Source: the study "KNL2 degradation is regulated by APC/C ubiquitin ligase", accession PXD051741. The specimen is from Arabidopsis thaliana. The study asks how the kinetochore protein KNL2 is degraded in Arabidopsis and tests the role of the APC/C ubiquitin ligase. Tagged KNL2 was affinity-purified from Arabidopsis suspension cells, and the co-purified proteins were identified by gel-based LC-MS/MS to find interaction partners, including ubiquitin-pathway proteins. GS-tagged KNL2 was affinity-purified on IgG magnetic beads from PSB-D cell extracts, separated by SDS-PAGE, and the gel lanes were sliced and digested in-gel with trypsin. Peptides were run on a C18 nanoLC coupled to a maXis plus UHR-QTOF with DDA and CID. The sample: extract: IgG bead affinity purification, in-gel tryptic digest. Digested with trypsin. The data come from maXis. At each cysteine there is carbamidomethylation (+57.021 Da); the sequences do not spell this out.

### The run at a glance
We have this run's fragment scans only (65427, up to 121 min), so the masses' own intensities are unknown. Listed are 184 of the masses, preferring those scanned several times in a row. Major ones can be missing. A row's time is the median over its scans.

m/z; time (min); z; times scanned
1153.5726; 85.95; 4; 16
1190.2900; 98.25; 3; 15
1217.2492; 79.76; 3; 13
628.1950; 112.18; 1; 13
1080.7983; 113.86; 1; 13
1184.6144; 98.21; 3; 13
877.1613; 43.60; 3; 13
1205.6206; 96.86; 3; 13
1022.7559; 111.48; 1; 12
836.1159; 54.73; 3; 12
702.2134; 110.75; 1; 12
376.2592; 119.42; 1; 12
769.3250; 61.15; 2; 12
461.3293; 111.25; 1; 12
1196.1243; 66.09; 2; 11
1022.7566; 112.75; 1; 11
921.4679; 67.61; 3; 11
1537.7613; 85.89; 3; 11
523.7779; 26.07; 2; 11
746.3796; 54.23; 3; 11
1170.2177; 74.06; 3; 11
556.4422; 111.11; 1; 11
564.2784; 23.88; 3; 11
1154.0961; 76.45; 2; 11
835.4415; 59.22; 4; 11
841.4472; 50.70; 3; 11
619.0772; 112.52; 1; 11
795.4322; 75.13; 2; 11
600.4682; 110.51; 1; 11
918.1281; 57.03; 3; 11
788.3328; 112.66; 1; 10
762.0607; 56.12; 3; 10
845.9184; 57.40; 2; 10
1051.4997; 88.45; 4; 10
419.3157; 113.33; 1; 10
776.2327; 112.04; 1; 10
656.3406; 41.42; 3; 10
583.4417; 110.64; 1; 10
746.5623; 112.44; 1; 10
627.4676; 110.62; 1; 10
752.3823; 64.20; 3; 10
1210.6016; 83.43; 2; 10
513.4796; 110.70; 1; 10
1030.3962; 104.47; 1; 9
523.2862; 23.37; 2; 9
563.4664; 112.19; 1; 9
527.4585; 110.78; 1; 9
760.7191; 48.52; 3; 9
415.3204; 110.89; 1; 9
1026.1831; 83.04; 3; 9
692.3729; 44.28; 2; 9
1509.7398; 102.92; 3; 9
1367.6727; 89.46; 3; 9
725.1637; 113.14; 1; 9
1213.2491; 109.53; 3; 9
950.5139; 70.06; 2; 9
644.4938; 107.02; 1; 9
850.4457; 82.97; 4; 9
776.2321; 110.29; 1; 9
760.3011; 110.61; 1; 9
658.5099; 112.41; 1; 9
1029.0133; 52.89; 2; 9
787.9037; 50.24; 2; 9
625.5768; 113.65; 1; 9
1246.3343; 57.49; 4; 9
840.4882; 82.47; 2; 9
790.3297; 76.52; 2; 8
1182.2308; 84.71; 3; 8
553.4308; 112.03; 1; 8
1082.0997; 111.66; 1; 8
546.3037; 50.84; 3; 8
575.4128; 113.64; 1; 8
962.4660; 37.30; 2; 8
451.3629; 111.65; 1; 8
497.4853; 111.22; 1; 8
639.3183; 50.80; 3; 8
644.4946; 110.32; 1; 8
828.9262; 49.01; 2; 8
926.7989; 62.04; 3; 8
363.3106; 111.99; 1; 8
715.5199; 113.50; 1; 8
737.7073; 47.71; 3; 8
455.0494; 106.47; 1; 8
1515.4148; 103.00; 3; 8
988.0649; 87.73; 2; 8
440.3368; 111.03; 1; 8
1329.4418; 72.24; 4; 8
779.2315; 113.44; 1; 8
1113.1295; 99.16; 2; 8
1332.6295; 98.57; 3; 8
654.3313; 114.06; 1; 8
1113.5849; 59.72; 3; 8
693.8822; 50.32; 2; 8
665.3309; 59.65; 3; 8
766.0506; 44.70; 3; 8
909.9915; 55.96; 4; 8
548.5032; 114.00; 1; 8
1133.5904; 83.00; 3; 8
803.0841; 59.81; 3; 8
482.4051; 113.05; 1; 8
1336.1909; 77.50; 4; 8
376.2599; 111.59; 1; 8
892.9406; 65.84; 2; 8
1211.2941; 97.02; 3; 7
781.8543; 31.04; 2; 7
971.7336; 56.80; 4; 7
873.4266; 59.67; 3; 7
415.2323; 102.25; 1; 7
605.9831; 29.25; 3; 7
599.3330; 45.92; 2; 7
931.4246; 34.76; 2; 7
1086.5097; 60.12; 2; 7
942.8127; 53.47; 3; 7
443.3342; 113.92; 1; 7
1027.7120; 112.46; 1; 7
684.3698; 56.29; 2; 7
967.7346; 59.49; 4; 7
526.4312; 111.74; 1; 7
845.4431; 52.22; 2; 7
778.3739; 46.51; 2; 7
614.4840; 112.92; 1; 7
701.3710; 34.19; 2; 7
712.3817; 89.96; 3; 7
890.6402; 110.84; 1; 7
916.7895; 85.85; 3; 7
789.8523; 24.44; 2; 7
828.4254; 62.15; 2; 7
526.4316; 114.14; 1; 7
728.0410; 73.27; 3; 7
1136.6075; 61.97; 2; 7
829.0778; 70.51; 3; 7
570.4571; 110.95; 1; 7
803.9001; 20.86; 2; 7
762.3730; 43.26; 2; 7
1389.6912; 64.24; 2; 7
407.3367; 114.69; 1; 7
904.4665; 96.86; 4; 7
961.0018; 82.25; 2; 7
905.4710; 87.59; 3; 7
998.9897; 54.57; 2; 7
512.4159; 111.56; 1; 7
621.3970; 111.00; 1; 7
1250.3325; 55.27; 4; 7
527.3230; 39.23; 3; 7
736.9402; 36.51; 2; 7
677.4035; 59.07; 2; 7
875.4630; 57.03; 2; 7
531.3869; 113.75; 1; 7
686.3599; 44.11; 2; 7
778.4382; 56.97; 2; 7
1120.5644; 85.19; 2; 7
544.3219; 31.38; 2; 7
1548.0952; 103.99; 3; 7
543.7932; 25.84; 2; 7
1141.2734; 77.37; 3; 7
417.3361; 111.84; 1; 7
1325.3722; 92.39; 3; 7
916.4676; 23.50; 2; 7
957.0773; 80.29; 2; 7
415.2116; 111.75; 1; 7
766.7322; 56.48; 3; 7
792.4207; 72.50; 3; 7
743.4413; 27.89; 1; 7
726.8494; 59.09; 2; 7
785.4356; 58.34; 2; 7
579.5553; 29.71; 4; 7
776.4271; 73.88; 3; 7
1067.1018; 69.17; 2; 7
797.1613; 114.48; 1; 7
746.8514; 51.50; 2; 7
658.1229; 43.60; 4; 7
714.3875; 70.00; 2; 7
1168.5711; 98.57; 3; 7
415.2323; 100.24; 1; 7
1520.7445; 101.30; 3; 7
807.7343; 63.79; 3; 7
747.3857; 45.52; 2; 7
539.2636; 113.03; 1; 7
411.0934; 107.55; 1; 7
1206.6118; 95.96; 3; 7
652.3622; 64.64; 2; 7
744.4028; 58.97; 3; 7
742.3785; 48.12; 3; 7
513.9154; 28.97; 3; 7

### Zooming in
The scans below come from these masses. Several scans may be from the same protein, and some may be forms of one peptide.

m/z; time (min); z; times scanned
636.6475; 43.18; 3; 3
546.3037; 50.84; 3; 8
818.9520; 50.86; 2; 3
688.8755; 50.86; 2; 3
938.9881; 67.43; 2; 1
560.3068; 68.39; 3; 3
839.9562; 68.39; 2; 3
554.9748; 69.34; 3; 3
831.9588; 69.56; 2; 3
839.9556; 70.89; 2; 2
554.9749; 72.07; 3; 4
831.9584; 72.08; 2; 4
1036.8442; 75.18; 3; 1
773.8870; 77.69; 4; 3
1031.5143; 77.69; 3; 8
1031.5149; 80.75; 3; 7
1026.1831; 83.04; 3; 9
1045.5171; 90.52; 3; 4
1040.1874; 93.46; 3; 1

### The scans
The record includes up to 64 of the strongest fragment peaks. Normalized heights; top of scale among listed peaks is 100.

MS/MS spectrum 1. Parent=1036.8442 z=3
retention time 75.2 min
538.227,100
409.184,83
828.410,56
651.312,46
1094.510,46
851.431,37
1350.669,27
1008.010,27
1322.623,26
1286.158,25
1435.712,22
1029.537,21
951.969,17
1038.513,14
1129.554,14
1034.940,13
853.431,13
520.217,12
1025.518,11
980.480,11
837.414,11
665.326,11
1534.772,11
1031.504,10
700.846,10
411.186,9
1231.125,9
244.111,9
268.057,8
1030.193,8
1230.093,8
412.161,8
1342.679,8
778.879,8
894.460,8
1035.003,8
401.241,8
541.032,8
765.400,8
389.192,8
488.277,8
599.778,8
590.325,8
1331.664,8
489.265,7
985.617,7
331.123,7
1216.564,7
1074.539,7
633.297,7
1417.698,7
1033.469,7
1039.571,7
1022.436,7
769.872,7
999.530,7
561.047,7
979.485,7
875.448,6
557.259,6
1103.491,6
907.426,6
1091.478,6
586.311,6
Fragment assignments:
409.18 y3 +SM[Oxidation]R
538.23 y4 +E
651.31 y5 +L
851.43 y7 +SL
979.49 y8 +Q
1094.51 y9 +D
1322.62 y11 +DL
1435.71 y12 +L
1534.77 y13 +V
1103.49 b10
1216.56 b11 +L
665.33 b12²⁺ +I
700.85 b13²⁺ +A
837.41 b16²⁺ +SSV
1008.01 b19²⁺ +LDL
1129.55 b21²⁺ +DQ
1286.16 b24²⁺ +SLL
1350.67 b25²⁺ +E
520.22 y4-H2O
633.30 y5-H2O
1417.70 y12-H2O
599.78 b11-H2O²⁺
778.88 b15-H2O²⁺
828.41 b16-H2O²⁺
331.12 internal DQS
Sequence: SHGM[Oxidation]APLYETLIASSVLDLDQSLLESM[Oxidation]R
Estimated probability: 90%
From: 26S proteasome non-ATPase regulatory subunit 6 homolog (RPN7, Q93Y35)

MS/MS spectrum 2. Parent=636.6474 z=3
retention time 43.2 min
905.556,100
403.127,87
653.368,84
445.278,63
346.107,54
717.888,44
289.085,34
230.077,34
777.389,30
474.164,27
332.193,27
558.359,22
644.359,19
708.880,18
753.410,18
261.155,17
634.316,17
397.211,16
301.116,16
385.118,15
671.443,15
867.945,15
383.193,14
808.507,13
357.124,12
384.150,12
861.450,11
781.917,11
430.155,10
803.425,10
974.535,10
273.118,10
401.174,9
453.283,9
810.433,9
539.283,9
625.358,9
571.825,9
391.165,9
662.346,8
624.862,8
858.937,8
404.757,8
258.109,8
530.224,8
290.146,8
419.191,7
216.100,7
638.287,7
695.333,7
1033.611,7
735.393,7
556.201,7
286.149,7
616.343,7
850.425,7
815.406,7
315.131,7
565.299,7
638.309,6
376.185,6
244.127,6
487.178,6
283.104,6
Fragment assignments:
261.16 y2 +NK
332.19 y3 +A
445.28 y4 +L
558.36 y5 +I
671.44 y6 +L
808.51 y7 +H
404.76 y7²⁺
905.56 y8 +P
453.28 y8²⁺
1033.61 y9 +Q
624.86 y11²⁺ +SQ
653.37 y12²⁺ +G
717.89 y13²⁺ +E
753.41 y14²⁺ +A
781.92 y15²⁺ +G
810.43 y16²⁺ +G
867.95 y17²⁺ +D
289.09 b2 +[Acetyl]-MD
346.11 b3 +G
403.13 b4 +G
474.16 b5 +A
244.13 y2-NH3
616.34 y11-NH3²⁺
644.36 y12-H2O²⁺
708.88 y13-H2O²⁺
858.94 y17-H2O²⁺
385.12 b4-H2O
216.10 internal SQ
230.08 internal DGG
258.11 internal GAE
273.12 internal GSQ
301.12 internal DGGA
315.13 internal GGAE
625.36 y11²⁺ 13C
Sequence: [Acetyl]-MDGGAEGSQQPHLILANK
Estimated probability: 99%
From: 26S proteasome non-ATPase regulatory subunit 6 homolog (RPN7, Q93Y35)

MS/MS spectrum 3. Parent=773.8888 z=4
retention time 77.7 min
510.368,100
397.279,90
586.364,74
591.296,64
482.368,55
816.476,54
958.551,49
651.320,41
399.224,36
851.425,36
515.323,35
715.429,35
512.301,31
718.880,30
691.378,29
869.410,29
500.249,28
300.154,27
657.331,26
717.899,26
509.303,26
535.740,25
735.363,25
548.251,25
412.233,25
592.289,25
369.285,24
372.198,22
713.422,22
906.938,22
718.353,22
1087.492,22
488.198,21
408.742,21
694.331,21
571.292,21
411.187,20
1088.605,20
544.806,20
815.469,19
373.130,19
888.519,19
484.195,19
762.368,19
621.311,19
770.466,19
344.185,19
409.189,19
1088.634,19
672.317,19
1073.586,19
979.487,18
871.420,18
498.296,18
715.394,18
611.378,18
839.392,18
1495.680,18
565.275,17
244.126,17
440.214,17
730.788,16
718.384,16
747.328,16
Relative to scan 1, the neutral mass is about 15.98 Da lighter. Recurring here: that scan's y3, y5, y7 and y8. Shifted by that mass, divided by the ion's charge: that scan's b10 to 1087.49, b12²⁺ to 657.33.
Fragment assignments:
409.19 y3 +SM[Oxidation]R
651.32 y5 +LE
851.43 y7 +SL
979.49 y8 +Q
718.35 y12²⁺
484.20 b5
694.33 b7 +PL
1087.49 b10 +YET
657.33 b12²⁺ +LI
839.39 b8-H2O
Sequence: SHGMAPLYETLIASSVLDLDQSLLESM[Oxidation]R
Estimated probability: 90%
From: 26S proteasome non-ATPase regulatory subunit 6 homolog (RPN7, Q93Y35)

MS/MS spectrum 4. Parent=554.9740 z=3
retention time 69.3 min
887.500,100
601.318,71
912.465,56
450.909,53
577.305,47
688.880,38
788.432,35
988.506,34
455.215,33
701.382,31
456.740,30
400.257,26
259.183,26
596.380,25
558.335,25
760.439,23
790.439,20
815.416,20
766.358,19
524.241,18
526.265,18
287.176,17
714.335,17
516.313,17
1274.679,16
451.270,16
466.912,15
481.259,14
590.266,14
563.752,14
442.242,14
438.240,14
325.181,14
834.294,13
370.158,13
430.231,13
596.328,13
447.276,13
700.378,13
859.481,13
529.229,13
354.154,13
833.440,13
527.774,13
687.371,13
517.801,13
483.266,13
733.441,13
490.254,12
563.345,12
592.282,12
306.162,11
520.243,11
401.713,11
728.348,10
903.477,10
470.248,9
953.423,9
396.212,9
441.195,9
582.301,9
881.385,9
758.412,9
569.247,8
Fragment assignments:
601.32 y5
700.38 y6 +V
815.42 y7 +D
912.47 y8 +P
456.74 y8²⁺
688.88 y12²⁺
287.18 b2 +[Delta:H(2)C(2)]-LF
400.26 b3 +L
1274.68 b11
596.38 b5-H2O
733.44 b6-H2O
259.18 a2
455.22 internal PDIE
Sequence: [Delta:H(2)C(2)]-LFLLTHPDVPDIEK
Estimated probability: 80%
From: 26S proteasome non-ATPase regulatory subunit 6 homolog (RPN7, Q93Y35), if the peptide is right

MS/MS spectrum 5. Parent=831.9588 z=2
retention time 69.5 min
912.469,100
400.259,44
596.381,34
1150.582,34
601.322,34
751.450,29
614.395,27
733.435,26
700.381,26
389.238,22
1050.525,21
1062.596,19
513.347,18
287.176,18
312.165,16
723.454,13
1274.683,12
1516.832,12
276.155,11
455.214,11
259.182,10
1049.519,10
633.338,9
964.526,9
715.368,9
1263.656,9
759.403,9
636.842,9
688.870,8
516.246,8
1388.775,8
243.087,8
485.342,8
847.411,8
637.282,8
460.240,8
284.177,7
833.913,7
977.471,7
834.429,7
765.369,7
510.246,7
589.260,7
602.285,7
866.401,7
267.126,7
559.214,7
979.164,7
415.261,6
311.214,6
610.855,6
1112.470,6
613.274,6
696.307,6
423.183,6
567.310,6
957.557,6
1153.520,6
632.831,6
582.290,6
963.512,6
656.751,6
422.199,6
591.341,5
Fragment assignments:
276.16 y2 +EK
389.24 y3 +I
601.32 y5 +PD
700.38 y6 +V
912.47 y8 +PD
1049.52 y9 +H
1150.58 y10 +T
1263.66 y11 +L
688.87 y12²⁺ +L
287.18 b2 +[Delta:H(2)C(2)]-LF
400.26 b3 +L
513.35 b4 +L
614.40 b5 +T
751.45 b6 +H
963.51 b8 +PD
1062.60 b9 +V
1274.68 b11 +PD
1516.83 b13 +IE
596.38 b5-H2O
733.44 b6-H2O
259.18 a2
723.45 a6
455.21 internal PDIE
Sequence: [Delta:H(2)C(2)]-LFLLTHPDVPDIEK
Estimated probability: 90%
From: 26S proteasome non-ATPase regulatory subunit 6 homolog (RPN7, Q93Y35)

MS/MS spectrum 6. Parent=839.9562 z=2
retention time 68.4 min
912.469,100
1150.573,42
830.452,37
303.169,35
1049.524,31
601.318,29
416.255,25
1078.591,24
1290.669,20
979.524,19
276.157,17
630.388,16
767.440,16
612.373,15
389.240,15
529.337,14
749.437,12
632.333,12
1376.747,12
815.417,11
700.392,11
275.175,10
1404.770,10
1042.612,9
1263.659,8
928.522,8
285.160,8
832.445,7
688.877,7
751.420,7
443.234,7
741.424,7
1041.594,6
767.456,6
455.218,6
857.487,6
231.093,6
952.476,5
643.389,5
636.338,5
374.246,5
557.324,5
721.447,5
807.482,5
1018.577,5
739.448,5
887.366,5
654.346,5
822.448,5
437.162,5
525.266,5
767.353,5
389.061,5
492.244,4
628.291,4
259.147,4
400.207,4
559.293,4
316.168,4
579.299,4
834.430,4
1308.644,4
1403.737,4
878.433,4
Against scan 5, this peptide measures about 15.99 Da heavier. Recurring here: that scan's y3, y5, y6, y8, y9, y10, y11 and y12²⁺. Shifted by that mass: that scan's b2 to 303.17, b3 to 416.26, b4 to 529.34, b5 to 630.39, b6 to 767.44.
Fragment assignments:
276.16 y2 +EK
389.24 y3 +I
601.32 y5 +PD
700.39 y6 +V
815.42 y7 +D
912.47 y8 +P
1049.52 y9 +H
525.27 y9²⁺
1150.57 y10 +T
1263.66 y11 +L
632.33 y11²⁺
1376.75 y12 +L
688.88 y12²⁺
303.17 b2 +[Acetyl]-LF
416.26 b3 +L
529.34 b4 +L
630.39 b5 +T
767.44 b6 +H
979.52 b8 +PD
1078.59 b9 +V
1290.67 b11 +PD
1403.74 b12 +I
285.16 b2-H2O
612.37 b5-H2O
749.44 b6-H2O
275.18 a2
739.45 a6
374.25 internal FLL
Sequence: [Acetyl]-LFLLTHPDVPDIEK
Estimated probability: 80%
From: 26S proteasome non-ATPase regulatory subunit 6 homolog (RPN7, Q93Y35), if the peptide is right

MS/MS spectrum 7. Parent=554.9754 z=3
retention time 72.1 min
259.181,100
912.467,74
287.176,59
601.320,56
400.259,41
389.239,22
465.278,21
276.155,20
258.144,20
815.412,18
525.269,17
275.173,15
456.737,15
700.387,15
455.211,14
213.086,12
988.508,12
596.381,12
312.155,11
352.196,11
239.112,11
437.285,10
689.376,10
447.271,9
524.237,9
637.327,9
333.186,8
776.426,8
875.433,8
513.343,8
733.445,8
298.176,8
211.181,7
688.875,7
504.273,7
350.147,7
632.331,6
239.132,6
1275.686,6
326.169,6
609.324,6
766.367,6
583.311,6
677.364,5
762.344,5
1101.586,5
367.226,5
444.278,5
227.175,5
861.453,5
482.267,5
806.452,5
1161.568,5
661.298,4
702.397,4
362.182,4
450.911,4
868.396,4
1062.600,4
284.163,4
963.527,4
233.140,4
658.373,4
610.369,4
The same neutral mass as scan 5, in a different charge state, but 3 min later. Shared peaks include that scan's b8, b9, y2, y3, y5, y6, y8 and y12²⁺.
Fragment assignments:
276.16 y2 +EK
389.24 y3 +I
601.32 y5 +PD
700.39 y6 +V
815.41 y7 +D
912.47 y8 +P
456.74 y8²⁺
525.27 y9²⁺ +H
632.33 y11²⁺ +LT
688.88 y12²⁺ +L
287.18 b2 +[Delta:H(2)C(2)]-LF
400.26 b3 +L
513.34 b4 +L
963.53 b8
482.27 b8²⁺
1062.60 b9 +V
258.14 y2-H2O
583.31 y5-H2O
596.38 b5-H2O
733.45 b6-H2O
367.23 b6-H2O²⁺
259.18 a2
213.09 internal PD
227.18 internal LL
239.11 internal TH
312.16 internal PDV
326.17 internal PDI
350.15 internal HPD
352.20 internal LTH
455.21 internal PDIE
465.28 internal LLTH
524.24 internal PDVPD
689.38 y12²⁺ 13C
Sequence: [Delta:H(2)C(2)]-LFLLTHPDVPDIEK
Estimated probability: 85%
From: 26S proteasome non-ATPase regulatory subunit 6 homolog (RPN7, Q93Y35)

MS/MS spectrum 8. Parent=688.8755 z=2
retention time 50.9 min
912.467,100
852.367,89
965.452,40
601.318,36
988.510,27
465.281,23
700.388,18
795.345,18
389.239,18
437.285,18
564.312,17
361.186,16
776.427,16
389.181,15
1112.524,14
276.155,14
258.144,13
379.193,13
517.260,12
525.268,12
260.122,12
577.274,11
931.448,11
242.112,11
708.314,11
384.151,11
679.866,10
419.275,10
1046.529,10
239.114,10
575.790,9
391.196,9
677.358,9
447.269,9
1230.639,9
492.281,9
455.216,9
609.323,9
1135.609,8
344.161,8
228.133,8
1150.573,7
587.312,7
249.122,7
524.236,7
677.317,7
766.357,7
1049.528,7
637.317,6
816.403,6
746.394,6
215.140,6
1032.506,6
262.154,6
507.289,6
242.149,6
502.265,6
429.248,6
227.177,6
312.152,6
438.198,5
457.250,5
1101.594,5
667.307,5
Against scan 5, this peptide measures about 286.17 Da lighter. Shared peaks include scan 5's y2, y3, y5, y6, y8, y9 and y10. Shifted by that mass: that scan's b4 to 227.18 (b2 here), b6 to 465.28 (b4 here), b8 to 677.36 (b6 here), b9 to 776.43 (b7 here), b11 to 988.51 (b9 here).
Fragment assignments:
276.16 y2 +EK
389.24 y3 +I
601.32 y5 +PD
700.39 y6 +V
912.47 y8 +PD
1049.53 y9 +H
525.27 y9²⁺
1150.57 y10 +T
575.79 y10²⁺
227.18 b2 +LL
465.28 b4 +TH
677.36 b6 +PD
776.43 b7 +V
988.51 b9 +PD
1101.59 b10 +I
1230.64 b11 +E
258.14 y2-H2O
1032.51 y9-NH3
447.27 b4-H2O
437.29 a4
679.87 precursor-H2O²⁺
215.14 internal LT
239.11 internal TH
455.22 internal PDIE
524.24 internal PDVPD
637.32 internal PDVPDI
Sequence: LLTHPDVPDIEK
Estimated probability: 99%
From: 26S proteasome non-ATPase regulatory subunit 6 homolog (RPN7, Q93Y35)

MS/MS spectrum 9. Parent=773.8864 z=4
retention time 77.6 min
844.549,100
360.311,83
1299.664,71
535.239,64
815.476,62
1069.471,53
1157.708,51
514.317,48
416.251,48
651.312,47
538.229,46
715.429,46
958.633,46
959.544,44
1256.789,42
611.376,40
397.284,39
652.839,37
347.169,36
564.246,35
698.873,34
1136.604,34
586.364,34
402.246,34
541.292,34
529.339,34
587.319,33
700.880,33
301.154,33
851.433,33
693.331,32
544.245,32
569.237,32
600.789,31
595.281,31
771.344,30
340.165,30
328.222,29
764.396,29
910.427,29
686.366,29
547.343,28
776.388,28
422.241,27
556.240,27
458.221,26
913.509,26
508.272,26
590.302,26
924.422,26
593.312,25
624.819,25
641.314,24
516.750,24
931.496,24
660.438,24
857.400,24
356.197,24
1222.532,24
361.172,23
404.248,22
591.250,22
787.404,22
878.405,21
Compared with scan 1, the neutral mass is about 15.99 Da lighter. Shared peaks include scan 1's y4, y5 and y7.
Fragment assignments:
538.23 y4
651.31 y5 +L
764.40 y6 +L
851.43 y7 +S
857.40 b8
544.25 b10²⁺ +ET
600.79 b11²⁺ +L
1069.47 b10-H2O
535.24 b10-H2O²⁺
Sequence: SHGMAPLYETLIASSVLDLDQSLLESM[Oxidation]R
Estimated probability: 90%
From: 26S proteasome non-ATPase regulatory subunit 6 homolog (RPN7, Q93Y35)

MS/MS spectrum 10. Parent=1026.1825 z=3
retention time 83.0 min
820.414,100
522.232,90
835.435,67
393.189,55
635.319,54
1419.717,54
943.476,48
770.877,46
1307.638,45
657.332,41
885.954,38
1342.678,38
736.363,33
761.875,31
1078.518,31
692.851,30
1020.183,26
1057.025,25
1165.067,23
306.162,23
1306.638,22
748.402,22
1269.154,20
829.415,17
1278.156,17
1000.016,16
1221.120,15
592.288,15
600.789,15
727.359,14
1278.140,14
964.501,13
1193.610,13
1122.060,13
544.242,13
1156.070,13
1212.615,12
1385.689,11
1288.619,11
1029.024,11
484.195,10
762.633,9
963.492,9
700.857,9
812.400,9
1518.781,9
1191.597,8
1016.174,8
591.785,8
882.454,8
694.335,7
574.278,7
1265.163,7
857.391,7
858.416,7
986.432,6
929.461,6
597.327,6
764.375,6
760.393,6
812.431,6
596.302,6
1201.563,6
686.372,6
Against scan 9, this peptide measures about 15.99 Da lighter. Recurring here: that scan's b8, b10²⁺ and b11²⁺. Shifted by that mass: scan 9's y4 to 522.23, y5 to 635.32, y6 to 748.40, y7 to 835.44.
Fragment assignments:
306.16 y2 +MR
393.19 y3 +S
522.23 y4 +E
635.32 y5 +L
748.40 y6 +L
835.44 y7 +S
963.49 y8 +Q
1078.52 y9 +D
1191.60 y10 +L
596.30 y10²⁺
1306.64 y11 +D
1419.72 y12 +L
1518.78 y13 +V
882.45 y16²⁺ +ASS
484.20 b5
694.34 b7 +PL
857.39 b8 +Y
986.43 b9 +E
544.24 b10²⁺ +T
600.79 b11²⁺ +L
657.33 b12²⁺ +I
692.85 b13²⁺ +A
736.36 b14²⁺ +S
829.42 b16²⁺ +SV
885.95 b17²⁺ +L
943.48 b18²⁺ +D
1000.02 b19²⁺ +L
1165.07 b22²⁺ +DQS
1278.16 b24²⁺ +LL
1342.68 b25²⁺ +E
1288.62 y11-H2O
591.79 b11-H2O²⁺
727.36 b14-H2O²⁺
770.88 b15-H2O²⁺
820.41 b16-H2O²⁺
1156.07 b22-H2O²⁺
1212.62 b23-H2O²⁺
1269.15 b24-H2O²⁺
1020.18 precursor-H2O³⁺
Sequence: SHGMAPLYETLIASSVLDLDQSLLESMR
Estimated probability: 99%
From: 26S proteasome non-ATPase regulatory subunit 6 homolog (RPN7, Q93Y35)

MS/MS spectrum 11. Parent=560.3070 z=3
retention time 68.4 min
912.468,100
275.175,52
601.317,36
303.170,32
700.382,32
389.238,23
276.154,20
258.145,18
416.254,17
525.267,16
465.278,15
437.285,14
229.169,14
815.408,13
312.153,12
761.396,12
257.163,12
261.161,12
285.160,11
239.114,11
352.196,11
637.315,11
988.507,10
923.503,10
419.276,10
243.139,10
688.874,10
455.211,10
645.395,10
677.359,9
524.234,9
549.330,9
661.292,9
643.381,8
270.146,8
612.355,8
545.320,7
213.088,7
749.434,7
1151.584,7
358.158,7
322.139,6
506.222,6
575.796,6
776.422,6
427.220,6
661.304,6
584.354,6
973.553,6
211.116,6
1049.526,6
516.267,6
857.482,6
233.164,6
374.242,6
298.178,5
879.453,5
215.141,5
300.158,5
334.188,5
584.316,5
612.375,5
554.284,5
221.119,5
Against scan 7, this peptide measures about 15.99 Da heavier. Recurring here: that scan's y2, y3, y5, y6, y7, y8, y9²⁺ and y12²⁺. Moved by the same mass: scan 7's b2 to 303.17, b3 to 416.25.
Fragment assignments:
276.15 y2 +EK
389.24 y3 +I
601.32 y5 +PD
700.38 y6 +V
815.41 y7 +D
912.47 y8 +P
1049.53 y9 +H
525.27 y9²⁺
575.80 y10²⁺ +T
688.87 y12²⁺ +LL
303.17 b2 +[Acetyl]-LF
416.25 b3 +L
258.15 y2-H2O
285.16 b2-H2O
612.38 b5-H2O
749.43 b6-H2O
275.18 a2
213.09 internal PD
215.14 internal LT
233.16 internal FL-CO
239.11 internal TH
261.16 internal FL
312.15 internal PDV
334.19 internal LTH-H2O
352.20 internal LTH
358.16 internal DIE
374.24 internal FLL
455.21 internal PDIE
465.28 internal LLTH
524.23 internal PDVPD
637.32 internal PDVPDI
Sequence: [Acetyl]-LFLLTHPDVPDIEK
Estimated probability: 85%
From: 26S proteasome non-ATPase regulatory subunit 6 homolog (RPN7, Q93Y35)

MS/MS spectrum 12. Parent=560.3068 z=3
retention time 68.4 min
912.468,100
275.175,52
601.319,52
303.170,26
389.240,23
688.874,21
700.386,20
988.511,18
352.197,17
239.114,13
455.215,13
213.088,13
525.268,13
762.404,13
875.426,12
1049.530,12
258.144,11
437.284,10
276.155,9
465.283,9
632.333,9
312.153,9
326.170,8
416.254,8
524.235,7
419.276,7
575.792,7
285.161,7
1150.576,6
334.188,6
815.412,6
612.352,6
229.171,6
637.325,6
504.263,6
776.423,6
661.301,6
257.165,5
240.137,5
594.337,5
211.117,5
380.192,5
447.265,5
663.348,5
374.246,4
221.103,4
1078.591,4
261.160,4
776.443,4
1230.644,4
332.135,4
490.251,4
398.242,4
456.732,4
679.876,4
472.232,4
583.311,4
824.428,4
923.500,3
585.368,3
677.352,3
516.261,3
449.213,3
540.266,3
Same precursor as scan 11 and at about the same time. Shared peaks include scan 11's y5, y6, y7, y8, y9, y9²⁺, y10²⁺ and y12²⁺.
Fragment assignments:
276.16 y2 +EK
389.24 y3 +I
504.26 y4 +D
601.32 y5 +P
700.39 y6 +V
815.41 y7 +D
912.47 y8 +P
456.73 y8²⁺
1049.53 y9 +H
525.27 y9²⁺
1150.58 y10 +T
575.79 y10²⁺
632.33 y11²⁺ +L
688.87 y12²⁺ +L
762.40 y13²⁺ +F
303.17 b2 +[Acetyl]-LF
416.25 b3 +L
1078.59 b9
258.14 y2-H2O
583.31 y5-H2O
516.26 y9-H2O²⁺
679.88 y12-H2O²⁺
285.16 b2-H2O
398.24 b3-H2O
275.18 a2
211.12 internal TH-CO
213.09 internal PD
221.10 internal TH-H2O
239.11 internal TH
261.16 internal FL
312.15 internal PDV
326.17 internal PDI
334.19 internal LTH-H2O
352.20 internal LTH
374.25 internal FLL
449.21 internal HPDV
455.22 internal PDIE
465.28 internal LLTH
524.24 internal PDVPD
Sequence: [Acetyl]-LFLLTHPDVPDIEK
Estimated probability: 80%
From: 26S proteasome non-ATPase regulatory subunit 6 homolog (RPN7, Q93Y35), if the peptide is right

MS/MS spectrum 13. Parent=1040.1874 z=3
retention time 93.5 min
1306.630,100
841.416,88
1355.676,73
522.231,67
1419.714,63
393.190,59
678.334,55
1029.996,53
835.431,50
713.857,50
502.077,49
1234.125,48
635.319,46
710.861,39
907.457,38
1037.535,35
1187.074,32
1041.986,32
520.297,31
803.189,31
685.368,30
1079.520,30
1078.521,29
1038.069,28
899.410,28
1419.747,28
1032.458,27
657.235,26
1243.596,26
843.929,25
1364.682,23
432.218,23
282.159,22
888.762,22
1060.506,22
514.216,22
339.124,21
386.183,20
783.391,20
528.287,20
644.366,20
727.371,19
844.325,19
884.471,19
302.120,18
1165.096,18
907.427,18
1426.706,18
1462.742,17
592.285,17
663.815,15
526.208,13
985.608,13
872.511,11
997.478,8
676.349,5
Fragment assignments: no ion series assigned
Sequence: no confident match

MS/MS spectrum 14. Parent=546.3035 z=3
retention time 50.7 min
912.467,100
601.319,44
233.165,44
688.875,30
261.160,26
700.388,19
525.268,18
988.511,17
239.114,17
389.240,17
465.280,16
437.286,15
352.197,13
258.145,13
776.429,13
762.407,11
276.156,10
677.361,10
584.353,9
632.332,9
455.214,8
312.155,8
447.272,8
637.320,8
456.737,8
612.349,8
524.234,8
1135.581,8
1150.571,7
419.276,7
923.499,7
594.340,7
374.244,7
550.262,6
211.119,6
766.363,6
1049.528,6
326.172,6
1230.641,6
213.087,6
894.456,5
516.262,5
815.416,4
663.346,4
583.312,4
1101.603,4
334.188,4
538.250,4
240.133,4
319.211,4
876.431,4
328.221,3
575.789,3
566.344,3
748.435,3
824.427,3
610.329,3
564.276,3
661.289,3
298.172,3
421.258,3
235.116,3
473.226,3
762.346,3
Relative to scan 5, this peptide measures about 26.01 Da lighter. Shared peaks include scan 5's y2, y3, y5, y6, y8, y9, y10 and y12²⁺. Shifted by that mass: scan 5's b2 to 261.16, b3 to 374.24.
Fragment assignments:
276.16 y2 +EK
389.24 y3 +I
601.32 y5 +PD
700.39 y6 +V
815.42 y7 +D
912.47 y8 +P
456.74 y8²⁺
1049.53 y9 +H
525.27 y9²⁺
1150.57 y10 +T
575.79 y10²⁺
632.33 y11²⁺ +L
688.88 y12²⁺ +L
762.41 y13²⁺ +F
261.16 b2 +LF
374.24 b3 +L
258.15 y2-H2O
583.31 y5-H2O
894.46 y8-H2O
516.26 y9-H2O²⁺
233.17 a2
211.12 internal TH-CO
213.09 internal PD
239.11 internal TH
312.16 internal PDV
326.17 internal PDI
328.22 internal LLT
334.19 internal LTH-H2O
352.20 internal LTH
455.21 internal PDIE
465.28 internal LLTH
524.23 internal PDVPD
637.32 internal PDVPDI
Sequence: LFLLTHPDVPDIEK
Estimated probability: 99%
From: 26S proteasome non-ATPase regulatory subunit 6 homolog (RPN7, Q93Y35)

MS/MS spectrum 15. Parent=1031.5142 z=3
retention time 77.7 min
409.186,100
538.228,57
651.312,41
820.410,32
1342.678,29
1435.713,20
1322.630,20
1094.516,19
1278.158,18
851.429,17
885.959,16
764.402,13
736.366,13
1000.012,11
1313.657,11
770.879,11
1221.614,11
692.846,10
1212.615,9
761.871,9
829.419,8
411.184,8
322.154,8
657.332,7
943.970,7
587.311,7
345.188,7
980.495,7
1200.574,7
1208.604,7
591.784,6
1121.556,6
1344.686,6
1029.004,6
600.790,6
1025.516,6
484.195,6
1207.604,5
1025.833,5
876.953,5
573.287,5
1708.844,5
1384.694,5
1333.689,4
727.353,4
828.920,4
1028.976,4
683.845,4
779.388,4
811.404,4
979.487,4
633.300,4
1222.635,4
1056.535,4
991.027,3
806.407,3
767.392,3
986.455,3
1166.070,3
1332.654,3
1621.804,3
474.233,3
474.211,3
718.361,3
The same neutral mass as scan 9, in a different charge state and at about the same time. Recurring here: scan 9's b11²⁺, y4, y5, y6 and y7.
Fragment assignments:
322.15 y2 +M[Oxidation]R
409.19 y3 +S
538.23 y4 +E
651.31 y5 +L
764.40 y6 +L
851.43 y7 +S
979.49 y8 +Q
1094.52 y9 +D
1207.60 y10 +L
1322.63 y11 +D
1435.71 y12 +L
718.36 y12²⁺
1621.80 y14 +SV
811.40 y14²⁺
1708.84 y15 +S
484.20 b5
1200.57 b11
600.79 b11²⁺
1313.66 b12 +I
657.33 b12²⁺
1384.69 b13 +A
692.85 b13²⁺
736.37 b14²⁺ +S
829.42 b16²⁺ +SV
885.96 b17²⁺ +L
1000.01 b19²⁺ +DL
1121.56 b21²⁺ +DQ
1221.61 b23²⁺ +SL
1278.16 b24²⁺ +L
1342.68 b25²⁺ +E
345.19 y3-CH4SO
474.23 y4-CH4SO
587.31 y5-CH4SO
633.30 y5-H2O
591.78 b11-H2O²⁺
683.85 b13-H2O²⁺
770.88 b15-H2O²⁺
820.41 b16-H2O²⁺
876.95 b17-H2O²⁺
1212.62 b23-H2O²⁺
1025.52 precursor-H2O³⁺
1025.83 precursor-NH3³⁺
1208.60 y10 13C
Sequence: SHGMAPLYETLIASSVLDLDQSLLESM[Oxidation]R
Estimated probability: 99%
From: 26S proteasome non-ATPase regulatory subunit 6 homolog (RPN7, Q93Y35)

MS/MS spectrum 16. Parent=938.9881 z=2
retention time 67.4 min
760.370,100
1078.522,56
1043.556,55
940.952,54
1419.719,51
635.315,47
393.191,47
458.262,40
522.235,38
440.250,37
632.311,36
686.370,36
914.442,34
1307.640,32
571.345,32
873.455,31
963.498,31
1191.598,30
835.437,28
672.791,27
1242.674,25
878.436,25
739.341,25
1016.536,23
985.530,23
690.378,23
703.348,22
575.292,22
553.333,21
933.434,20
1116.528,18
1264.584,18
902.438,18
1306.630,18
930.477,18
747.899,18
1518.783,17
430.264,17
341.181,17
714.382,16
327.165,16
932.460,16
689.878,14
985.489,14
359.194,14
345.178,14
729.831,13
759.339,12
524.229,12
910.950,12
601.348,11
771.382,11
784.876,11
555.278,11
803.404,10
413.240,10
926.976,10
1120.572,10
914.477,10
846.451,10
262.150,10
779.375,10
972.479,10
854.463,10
Against scan 10, the neutral mass is about 1199.56 Da lighter. Recurring here: scan 10's y5, y7, y8, y9, y10, y11, y12 and y13.
Fragment assignments:
393.19 y3 +SMR
522.24 y4 +E
635.32 y5 +L
835.44 y7 +SL
963.50 y8 +Q
1078.52 y9 +D
1191.60 y10 +L
1306.63 y11 +D
1419.72 y12 +L
1518.78 y13 +V
803.40 y14²⁺ +S
359.19 b4
458.26 b5 +V
571.35 b6 +L
686.37 b7 +D
914.48 b9 +LD
1242.67 b12 +QSL
873.46 y16-H2O²⁺
341.18 b4-H2O
440.25 b5-H2O
553.33 b6-H2O
430.26 a5
930.48 precursor-NH3²⁺
345.18 internal ASSV
Sequence: IASSVLDLDQSLLESMR
Estimated probability: 99%
From: 26S proteasome non-ATPase regulatory subunit 6 homolog (RPN7, Q93Y35)

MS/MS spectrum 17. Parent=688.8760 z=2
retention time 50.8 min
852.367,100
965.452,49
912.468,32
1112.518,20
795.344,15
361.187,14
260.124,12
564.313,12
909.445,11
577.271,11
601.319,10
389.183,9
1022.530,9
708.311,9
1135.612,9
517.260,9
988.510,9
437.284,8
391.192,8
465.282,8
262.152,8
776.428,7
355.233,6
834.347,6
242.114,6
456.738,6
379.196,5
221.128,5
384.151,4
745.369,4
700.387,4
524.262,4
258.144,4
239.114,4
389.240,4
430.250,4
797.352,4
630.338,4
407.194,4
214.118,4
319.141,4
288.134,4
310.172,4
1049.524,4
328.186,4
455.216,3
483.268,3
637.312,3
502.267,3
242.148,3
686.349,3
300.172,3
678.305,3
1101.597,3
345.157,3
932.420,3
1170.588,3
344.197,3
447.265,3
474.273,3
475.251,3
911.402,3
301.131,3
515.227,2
The same precursor as scan 8 and at about the same time. Shared peaks include scan 8's b7, b9, b10, y3, y5, y6, y8 and y9.
Fragment assignments:
389.24 y3 +IEK
601.32 y5 +PD
700.39 y6 +V
912.47 y8 +PD
456.74 y8²⁺
1049.52 y9 +H
465.28 b4
776.43 b7 +PDV
988.51 b9 +PD
1101.60 b10 +I
258.14 y2-H2O
437.28 a4
Sequence: LLTHPDVPDIEK
Estimated probability: 99%
From: 26S proteasome non-ATPase regulatory subunit 6 homolog (RPN7, Q93Y35)

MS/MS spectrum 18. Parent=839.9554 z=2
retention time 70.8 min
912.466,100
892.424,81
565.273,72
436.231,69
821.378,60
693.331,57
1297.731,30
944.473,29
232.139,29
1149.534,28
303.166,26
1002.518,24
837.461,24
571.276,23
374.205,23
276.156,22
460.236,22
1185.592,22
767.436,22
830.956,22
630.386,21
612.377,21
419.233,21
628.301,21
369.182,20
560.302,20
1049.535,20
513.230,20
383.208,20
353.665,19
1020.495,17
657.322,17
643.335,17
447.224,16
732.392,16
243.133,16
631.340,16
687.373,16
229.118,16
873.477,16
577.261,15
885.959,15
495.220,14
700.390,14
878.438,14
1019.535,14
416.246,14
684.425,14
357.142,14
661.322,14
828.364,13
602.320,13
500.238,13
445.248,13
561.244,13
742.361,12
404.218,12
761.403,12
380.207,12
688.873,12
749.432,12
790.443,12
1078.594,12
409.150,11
The same neutral mass as scan 11, in a different charge state, but 2 min later. Shared peaks include that scan's b2, b3, y2, y6, y8, y9 and y12²⁺.
Fragment assignments:
276.16 y2 +EK
700.39 y6
912.47 y8 +PD
1049.54 y9 +H
688.87 y12²⁺ +LLT
303.17 b2 +[Acetyl]-LF
416.25 b3 +L
630.39 b5 +LT
767.44 b6 +H
1078.59 b9 +PDV
612.38 b5-H2O
749.43 b6-H2O
830.96 precursor-H2O²⁺
Sequence: [Acetyl]-LFLLTHPDVPDIEK
Estimated probability: 70%
From: 26S proteasome non-ATPase regulatory subunit 6 homolog (RPN7, Q93Y35), if the peptide is right

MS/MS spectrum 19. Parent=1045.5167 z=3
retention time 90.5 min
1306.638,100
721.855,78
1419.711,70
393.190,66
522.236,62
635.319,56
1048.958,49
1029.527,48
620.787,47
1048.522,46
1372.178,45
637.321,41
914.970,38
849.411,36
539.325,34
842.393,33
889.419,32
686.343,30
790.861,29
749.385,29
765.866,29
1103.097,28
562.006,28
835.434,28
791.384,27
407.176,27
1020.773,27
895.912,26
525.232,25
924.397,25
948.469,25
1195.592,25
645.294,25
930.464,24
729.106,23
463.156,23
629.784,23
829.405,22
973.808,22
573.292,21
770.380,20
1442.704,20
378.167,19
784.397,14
Fragment assignments: no ion series assigned
Sequence: unknown

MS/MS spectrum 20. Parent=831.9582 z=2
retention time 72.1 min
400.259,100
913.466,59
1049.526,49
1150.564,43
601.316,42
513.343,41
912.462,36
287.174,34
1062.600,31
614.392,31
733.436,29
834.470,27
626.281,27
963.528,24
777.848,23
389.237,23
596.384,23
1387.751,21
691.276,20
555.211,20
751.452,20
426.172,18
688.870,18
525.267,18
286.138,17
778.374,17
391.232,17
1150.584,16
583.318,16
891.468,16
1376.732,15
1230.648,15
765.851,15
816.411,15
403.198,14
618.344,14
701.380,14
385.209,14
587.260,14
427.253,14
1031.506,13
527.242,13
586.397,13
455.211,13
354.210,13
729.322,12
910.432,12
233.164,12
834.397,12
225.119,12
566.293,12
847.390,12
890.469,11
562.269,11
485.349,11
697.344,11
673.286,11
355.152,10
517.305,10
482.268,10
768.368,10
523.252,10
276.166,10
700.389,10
Same precursor as scan 5, but 3 min later. Shared peaks include that scan's b9, y3, y5, y6, y8, y9, y10 and y12²⁺.
Fragment assignments:
389.24 y3 +IEK
601.32 y5 +PD
700.39 y6 +V
912.46 y8 +PD
1049.53 y9 +H
525.27 y9²⁺
1150.56 y10 +T
1376.73 y12 +LL
688.87 y12²⁺
287.17 b2 +[Delta:H(2)C(2)]-LF
400.26 b3 +L
513.34 b4 +L
614.39 b5 +T
751.45 b6 +H
963.53 b8 +PD
482.27 b8²⁺
1062.60 b9 +V
1387.75 b12 +PDI
583.32 y5-H2O
1031.51 y9-H2O
596.38 b5-H2O
733.44 b6-H2O
485.35 a4
586.40 a5
455.21 internal PDIE
Sequence: [Delta:H(2)C(2)]-LFLLTHPDVPDIEK
Estimated probability: 85%
From: 26S proteasome non-ATPase regulatory subunit 6 homolog (RPN7, Q93Y35)

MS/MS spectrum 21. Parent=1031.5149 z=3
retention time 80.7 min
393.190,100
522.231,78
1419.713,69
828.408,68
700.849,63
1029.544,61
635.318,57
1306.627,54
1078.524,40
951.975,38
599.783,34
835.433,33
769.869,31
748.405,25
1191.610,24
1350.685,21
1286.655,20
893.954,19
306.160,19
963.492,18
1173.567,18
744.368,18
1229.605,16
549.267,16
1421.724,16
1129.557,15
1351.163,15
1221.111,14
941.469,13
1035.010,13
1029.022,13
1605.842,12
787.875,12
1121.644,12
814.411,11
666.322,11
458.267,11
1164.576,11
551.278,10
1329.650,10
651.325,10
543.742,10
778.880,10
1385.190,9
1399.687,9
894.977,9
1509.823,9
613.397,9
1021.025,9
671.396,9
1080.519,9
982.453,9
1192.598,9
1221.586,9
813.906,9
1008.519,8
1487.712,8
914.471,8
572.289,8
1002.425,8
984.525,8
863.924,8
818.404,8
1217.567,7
Against scan 1, the neutral mass is about 15.99 Da lighter. Shared peaks include that scan's b13²⁺, b21²⁺ and b25²⁺. Moved by the same mass: scan 1's y3 to 393.19, y4 to 522.23, y5 to 635.32, y7 to 835.43, y8 to 963.49.
Fragment assignments:
306.16 y2 +MR
393.19 y3 +S
522.23 y4 +E
635.32 y5 +L
748.41 y6 +L
835.43 y7 +S
963.49 y8 +Q
1078.52 y9 +D
1191.61 y10 +L
1306.63 y11 +D
1419.71 y12 +L
1605.84 y14 +SV
1002.43 b9
1329.65 b12 +TLI
700.85 b13²⁺ +A
1487.71 b14 +S
744.37 b14²⁺
787.88 b15²⁺ +S
893.95 b17²⁺ +VL
1129.56 b21²⁺
1229.61 b23²⁺ +SL
1350.69 b25²⁺ +LE
818.40 y7-NH3
599.78 b11-H2O²⁺
778.88 b15-H2O²⁺
828.41 b16-H2O²⁺
1164.58 b22-NH3²⁺
1221.11 b23-NH3²⁺
1385.19 b26-H2O²⁺
Sequence: SHGM[Oxidation]APLYETLIASSVLDLDQSLLESMR
Estimated probability: 99%
From: 26S proteasome non-ATPase regulatory subunit 6 homolog (RPN7, Q93Y35)

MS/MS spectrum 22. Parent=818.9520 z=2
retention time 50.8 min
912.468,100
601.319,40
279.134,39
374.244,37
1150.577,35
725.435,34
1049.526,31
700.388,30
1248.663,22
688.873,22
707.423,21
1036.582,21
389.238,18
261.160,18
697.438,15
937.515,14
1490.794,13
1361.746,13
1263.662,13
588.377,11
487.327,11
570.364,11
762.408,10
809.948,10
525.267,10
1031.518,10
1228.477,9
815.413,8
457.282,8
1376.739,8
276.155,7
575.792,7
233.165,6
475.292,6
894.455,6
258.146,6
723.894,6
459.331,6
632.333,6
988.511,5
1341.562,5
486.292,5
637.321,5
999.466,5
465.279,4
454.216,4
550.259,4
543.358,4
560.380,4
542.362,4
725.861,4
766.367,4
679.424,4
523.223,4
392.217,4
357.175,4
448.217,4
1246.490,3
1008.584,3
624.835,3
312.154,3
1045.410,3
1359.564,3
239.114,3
Same neutral mass as scan 14, at another charge and at about the same time. Recurring here: that scan's y8, y9, y9²⁺, y10, y10²⁺, y11²⁺, y12²⁺ and y13²⁺.
Fragment assignments:
276.16 y2 +EK
389.24 y3 +I
601.32 y5 +PD
700.39 y6 +V
815.41 y7 +D
912.47 y8 +P
1049.53 y9 +H
525.27 y9²⁺
1150.58 y10 +T
575.79 y10²⁺
1263.66 y11 +L
632.33 y11²⁺
1376.74 y12 +L
688.87 y12²⁺
762.41 y13²⁺ +F
261.16 b2 +LF
374.24 b3 +L
487.33 b4 +L
588.38 b5 +T
725.44 b6 +H
937.52 b8 +PD
1036.58 b9 +V
1248.66 b11 +PD
624.84 b11²⁺
1361.75 b12 +I
1490.79 b13 +E
258.15 y2-H2O
894.46 y8-H2O
1031.52 y9-H2O
570.36 b5-H2O
707.42 b6-H2O
233.17 a2
459.33 a4
560.38 a5
697.44 a6
1008.58 a9
809.95 precursor-H2O²⁺
239.11 internal TH
312.15 internal PDV
465.28 internal LLTH
475.29 internal FLLT
637.32 internal PDVPDI
Sequence: LFLLTHPDVPDIEK
Estimated probability: 99%
From: 26S proteasome non-ATPase regulatory subunit 6 homolog (RPN7, Q93Y35)

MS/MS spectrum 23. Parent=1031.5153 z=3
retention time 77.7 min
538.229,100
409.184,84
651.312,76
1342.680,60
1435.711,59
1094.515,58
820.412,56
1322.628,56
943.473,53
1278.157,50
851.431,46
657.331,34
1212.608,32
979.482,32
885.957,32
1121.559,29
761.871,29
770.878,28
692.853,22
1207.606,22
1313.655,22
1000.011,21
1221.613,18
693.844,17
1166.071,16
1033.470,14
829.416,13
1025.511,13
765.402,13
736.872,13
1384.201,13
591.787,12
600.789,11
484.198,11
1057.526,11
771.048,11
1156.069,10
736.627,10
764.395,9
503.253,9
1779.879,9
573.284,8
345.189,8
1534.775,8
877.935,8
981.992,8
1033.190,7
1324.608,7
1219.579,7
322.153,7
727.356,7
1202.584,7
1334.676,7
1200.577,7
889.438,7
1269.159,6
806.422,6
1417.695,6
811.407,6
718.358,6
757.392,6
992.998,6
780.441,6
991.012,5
Same neutral mass as scan 3, at another charge and at about the same time. The peaks in common include scan 3's b5, b12²⁺, y3, y5, y7, y8 and y12²⁺.
Fragment assignments:
322.15 y2 +M[Oxidation]R
409.18 y3 +S
538.23 y4 +E
651.31 y5 +L
764.40 y6 +L
851.43 y7 +S
979.48 y8 +Q
1094.52 y9 +D
1207.61 y10 +L
1322.63 y11 +D
1435.71 y12 +L
718.36 y12²⁺
1534.78 y13 +V
811.41 y14²⁺ +S
1779.88 y16 +AS
484.20 b5
1200.58 b11
600.79 b11²⁺
1313.66 b12 +I
657.33 b12²⁺
692.85 b13²⁺ +A
829.42 b16²⁺ +SSV
885.96 b17²⁺ +L
943.47 b18²⁺ +D
1000.01 b19²⁺ +L
1057.53 b20²⁺ +D
1121.56 b21²⁺ +Q
1221.61 b23²⁺ +SL
1278.16 b24²⁺ +L
1342.68 b25²⁺ +E
345.19 y3-CH4SO
1417.70 y12-H2O
591.79 b11-H2O²⁺
727.36 b14-H2O²⁺
770.88 b15-H2O²⁺
820.41 b16-H2O²⁺
991.01 b19-H2O²⁺
1156.07 b22-H2O²⁺
1212.61 b23-H2O²⁺
1269.16 b24-H2O²⁺
1025.51 precursor-H2O³⁺
503.25 internal PLYE
Sequence: SHGMAPLYETLIASSVLDLDQSLLESM[Oxidation]R
Estimated probability: 99%
From: 26S proteasome non-ATPase regulatory subunit 6 homolog (RPN7, Q93Y35)

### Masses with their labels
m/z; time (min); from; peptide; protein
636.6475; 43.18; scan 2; [Acetyl]-MDGGAEGSQQPHLILANK; RPN7
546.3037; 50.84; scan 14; LFLLTHPDVPDIEK; RPN7
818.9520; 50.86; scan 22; LFLLTHPDVPDIEK; RPN7
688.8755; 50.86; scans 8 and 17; LLTHPDVPDIEK; RPN7
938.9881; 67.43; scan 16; IASSVLDLDQSLLESMR; RPN7
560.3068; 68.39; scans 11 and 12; [Acetyl]-LFLLTHPDVPDIEK; RPN7
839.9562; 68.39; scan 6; [Acetyl]-LFLLTHPDVPDIEK (uncertain); RPN7, if the peptide is right
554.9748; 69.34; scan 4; [Delta:H(2)C(2)]-LFLLTHPDVPDIEK (uncertain); RPN7, if the peptide is right
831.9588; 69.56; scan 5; [Delta:H(2)C(2)]-LFLLTHPDVPDIEK; RPN7
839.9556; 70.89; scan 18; [Acetyl]-LFLLTHPDVPDIEK (uncertain); RPN7, if the peptide is right
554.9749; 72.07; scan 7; [Delta:H(2)C(2)]-LFLLTHPDVPDIEK; RPN7
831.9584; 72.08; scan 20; [Delta:H(2)C(2)]-LFLLTHPDVPDIEK; RPN7
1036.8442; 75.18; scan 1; SHGM[Oxidation]APLYETLIASSVLDLDQSLLESM[Oxidation]R; RPN7
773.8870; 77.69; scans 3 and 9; SHGMAPLYETLIASSVLDLDQSLLESM[Oxidation]R; RPN7
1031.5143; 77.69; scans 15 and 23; SHGMAPLYETLIASSVLDLDQSLLESM[Oxidation]R; RPN7
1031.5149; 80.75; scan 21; SHGM[Oxidation]APLYETLIASSVLDLDQSLLESMR; RPN7
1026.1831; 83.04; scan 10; SHGMAPLYETLIASSVLDLDQSLLESMR; RPN7
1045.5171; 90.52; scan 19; no label; -
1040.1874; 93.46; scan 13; no label; -

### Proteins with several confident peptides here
- Scans 1, 2, 3, 5, 7, 8, 9, 10, 11, 14, 15, 16, 17, 20, 21, 22 and 23: 5 peptides of 26S proteasome non-ATPase regulatory subunit 6 homolog (RPN7, Q93Y35). These scans cover residues 1-32 and 45-72 of its 387 residues. Scans 4, 6, 12 and 18 may belong here too.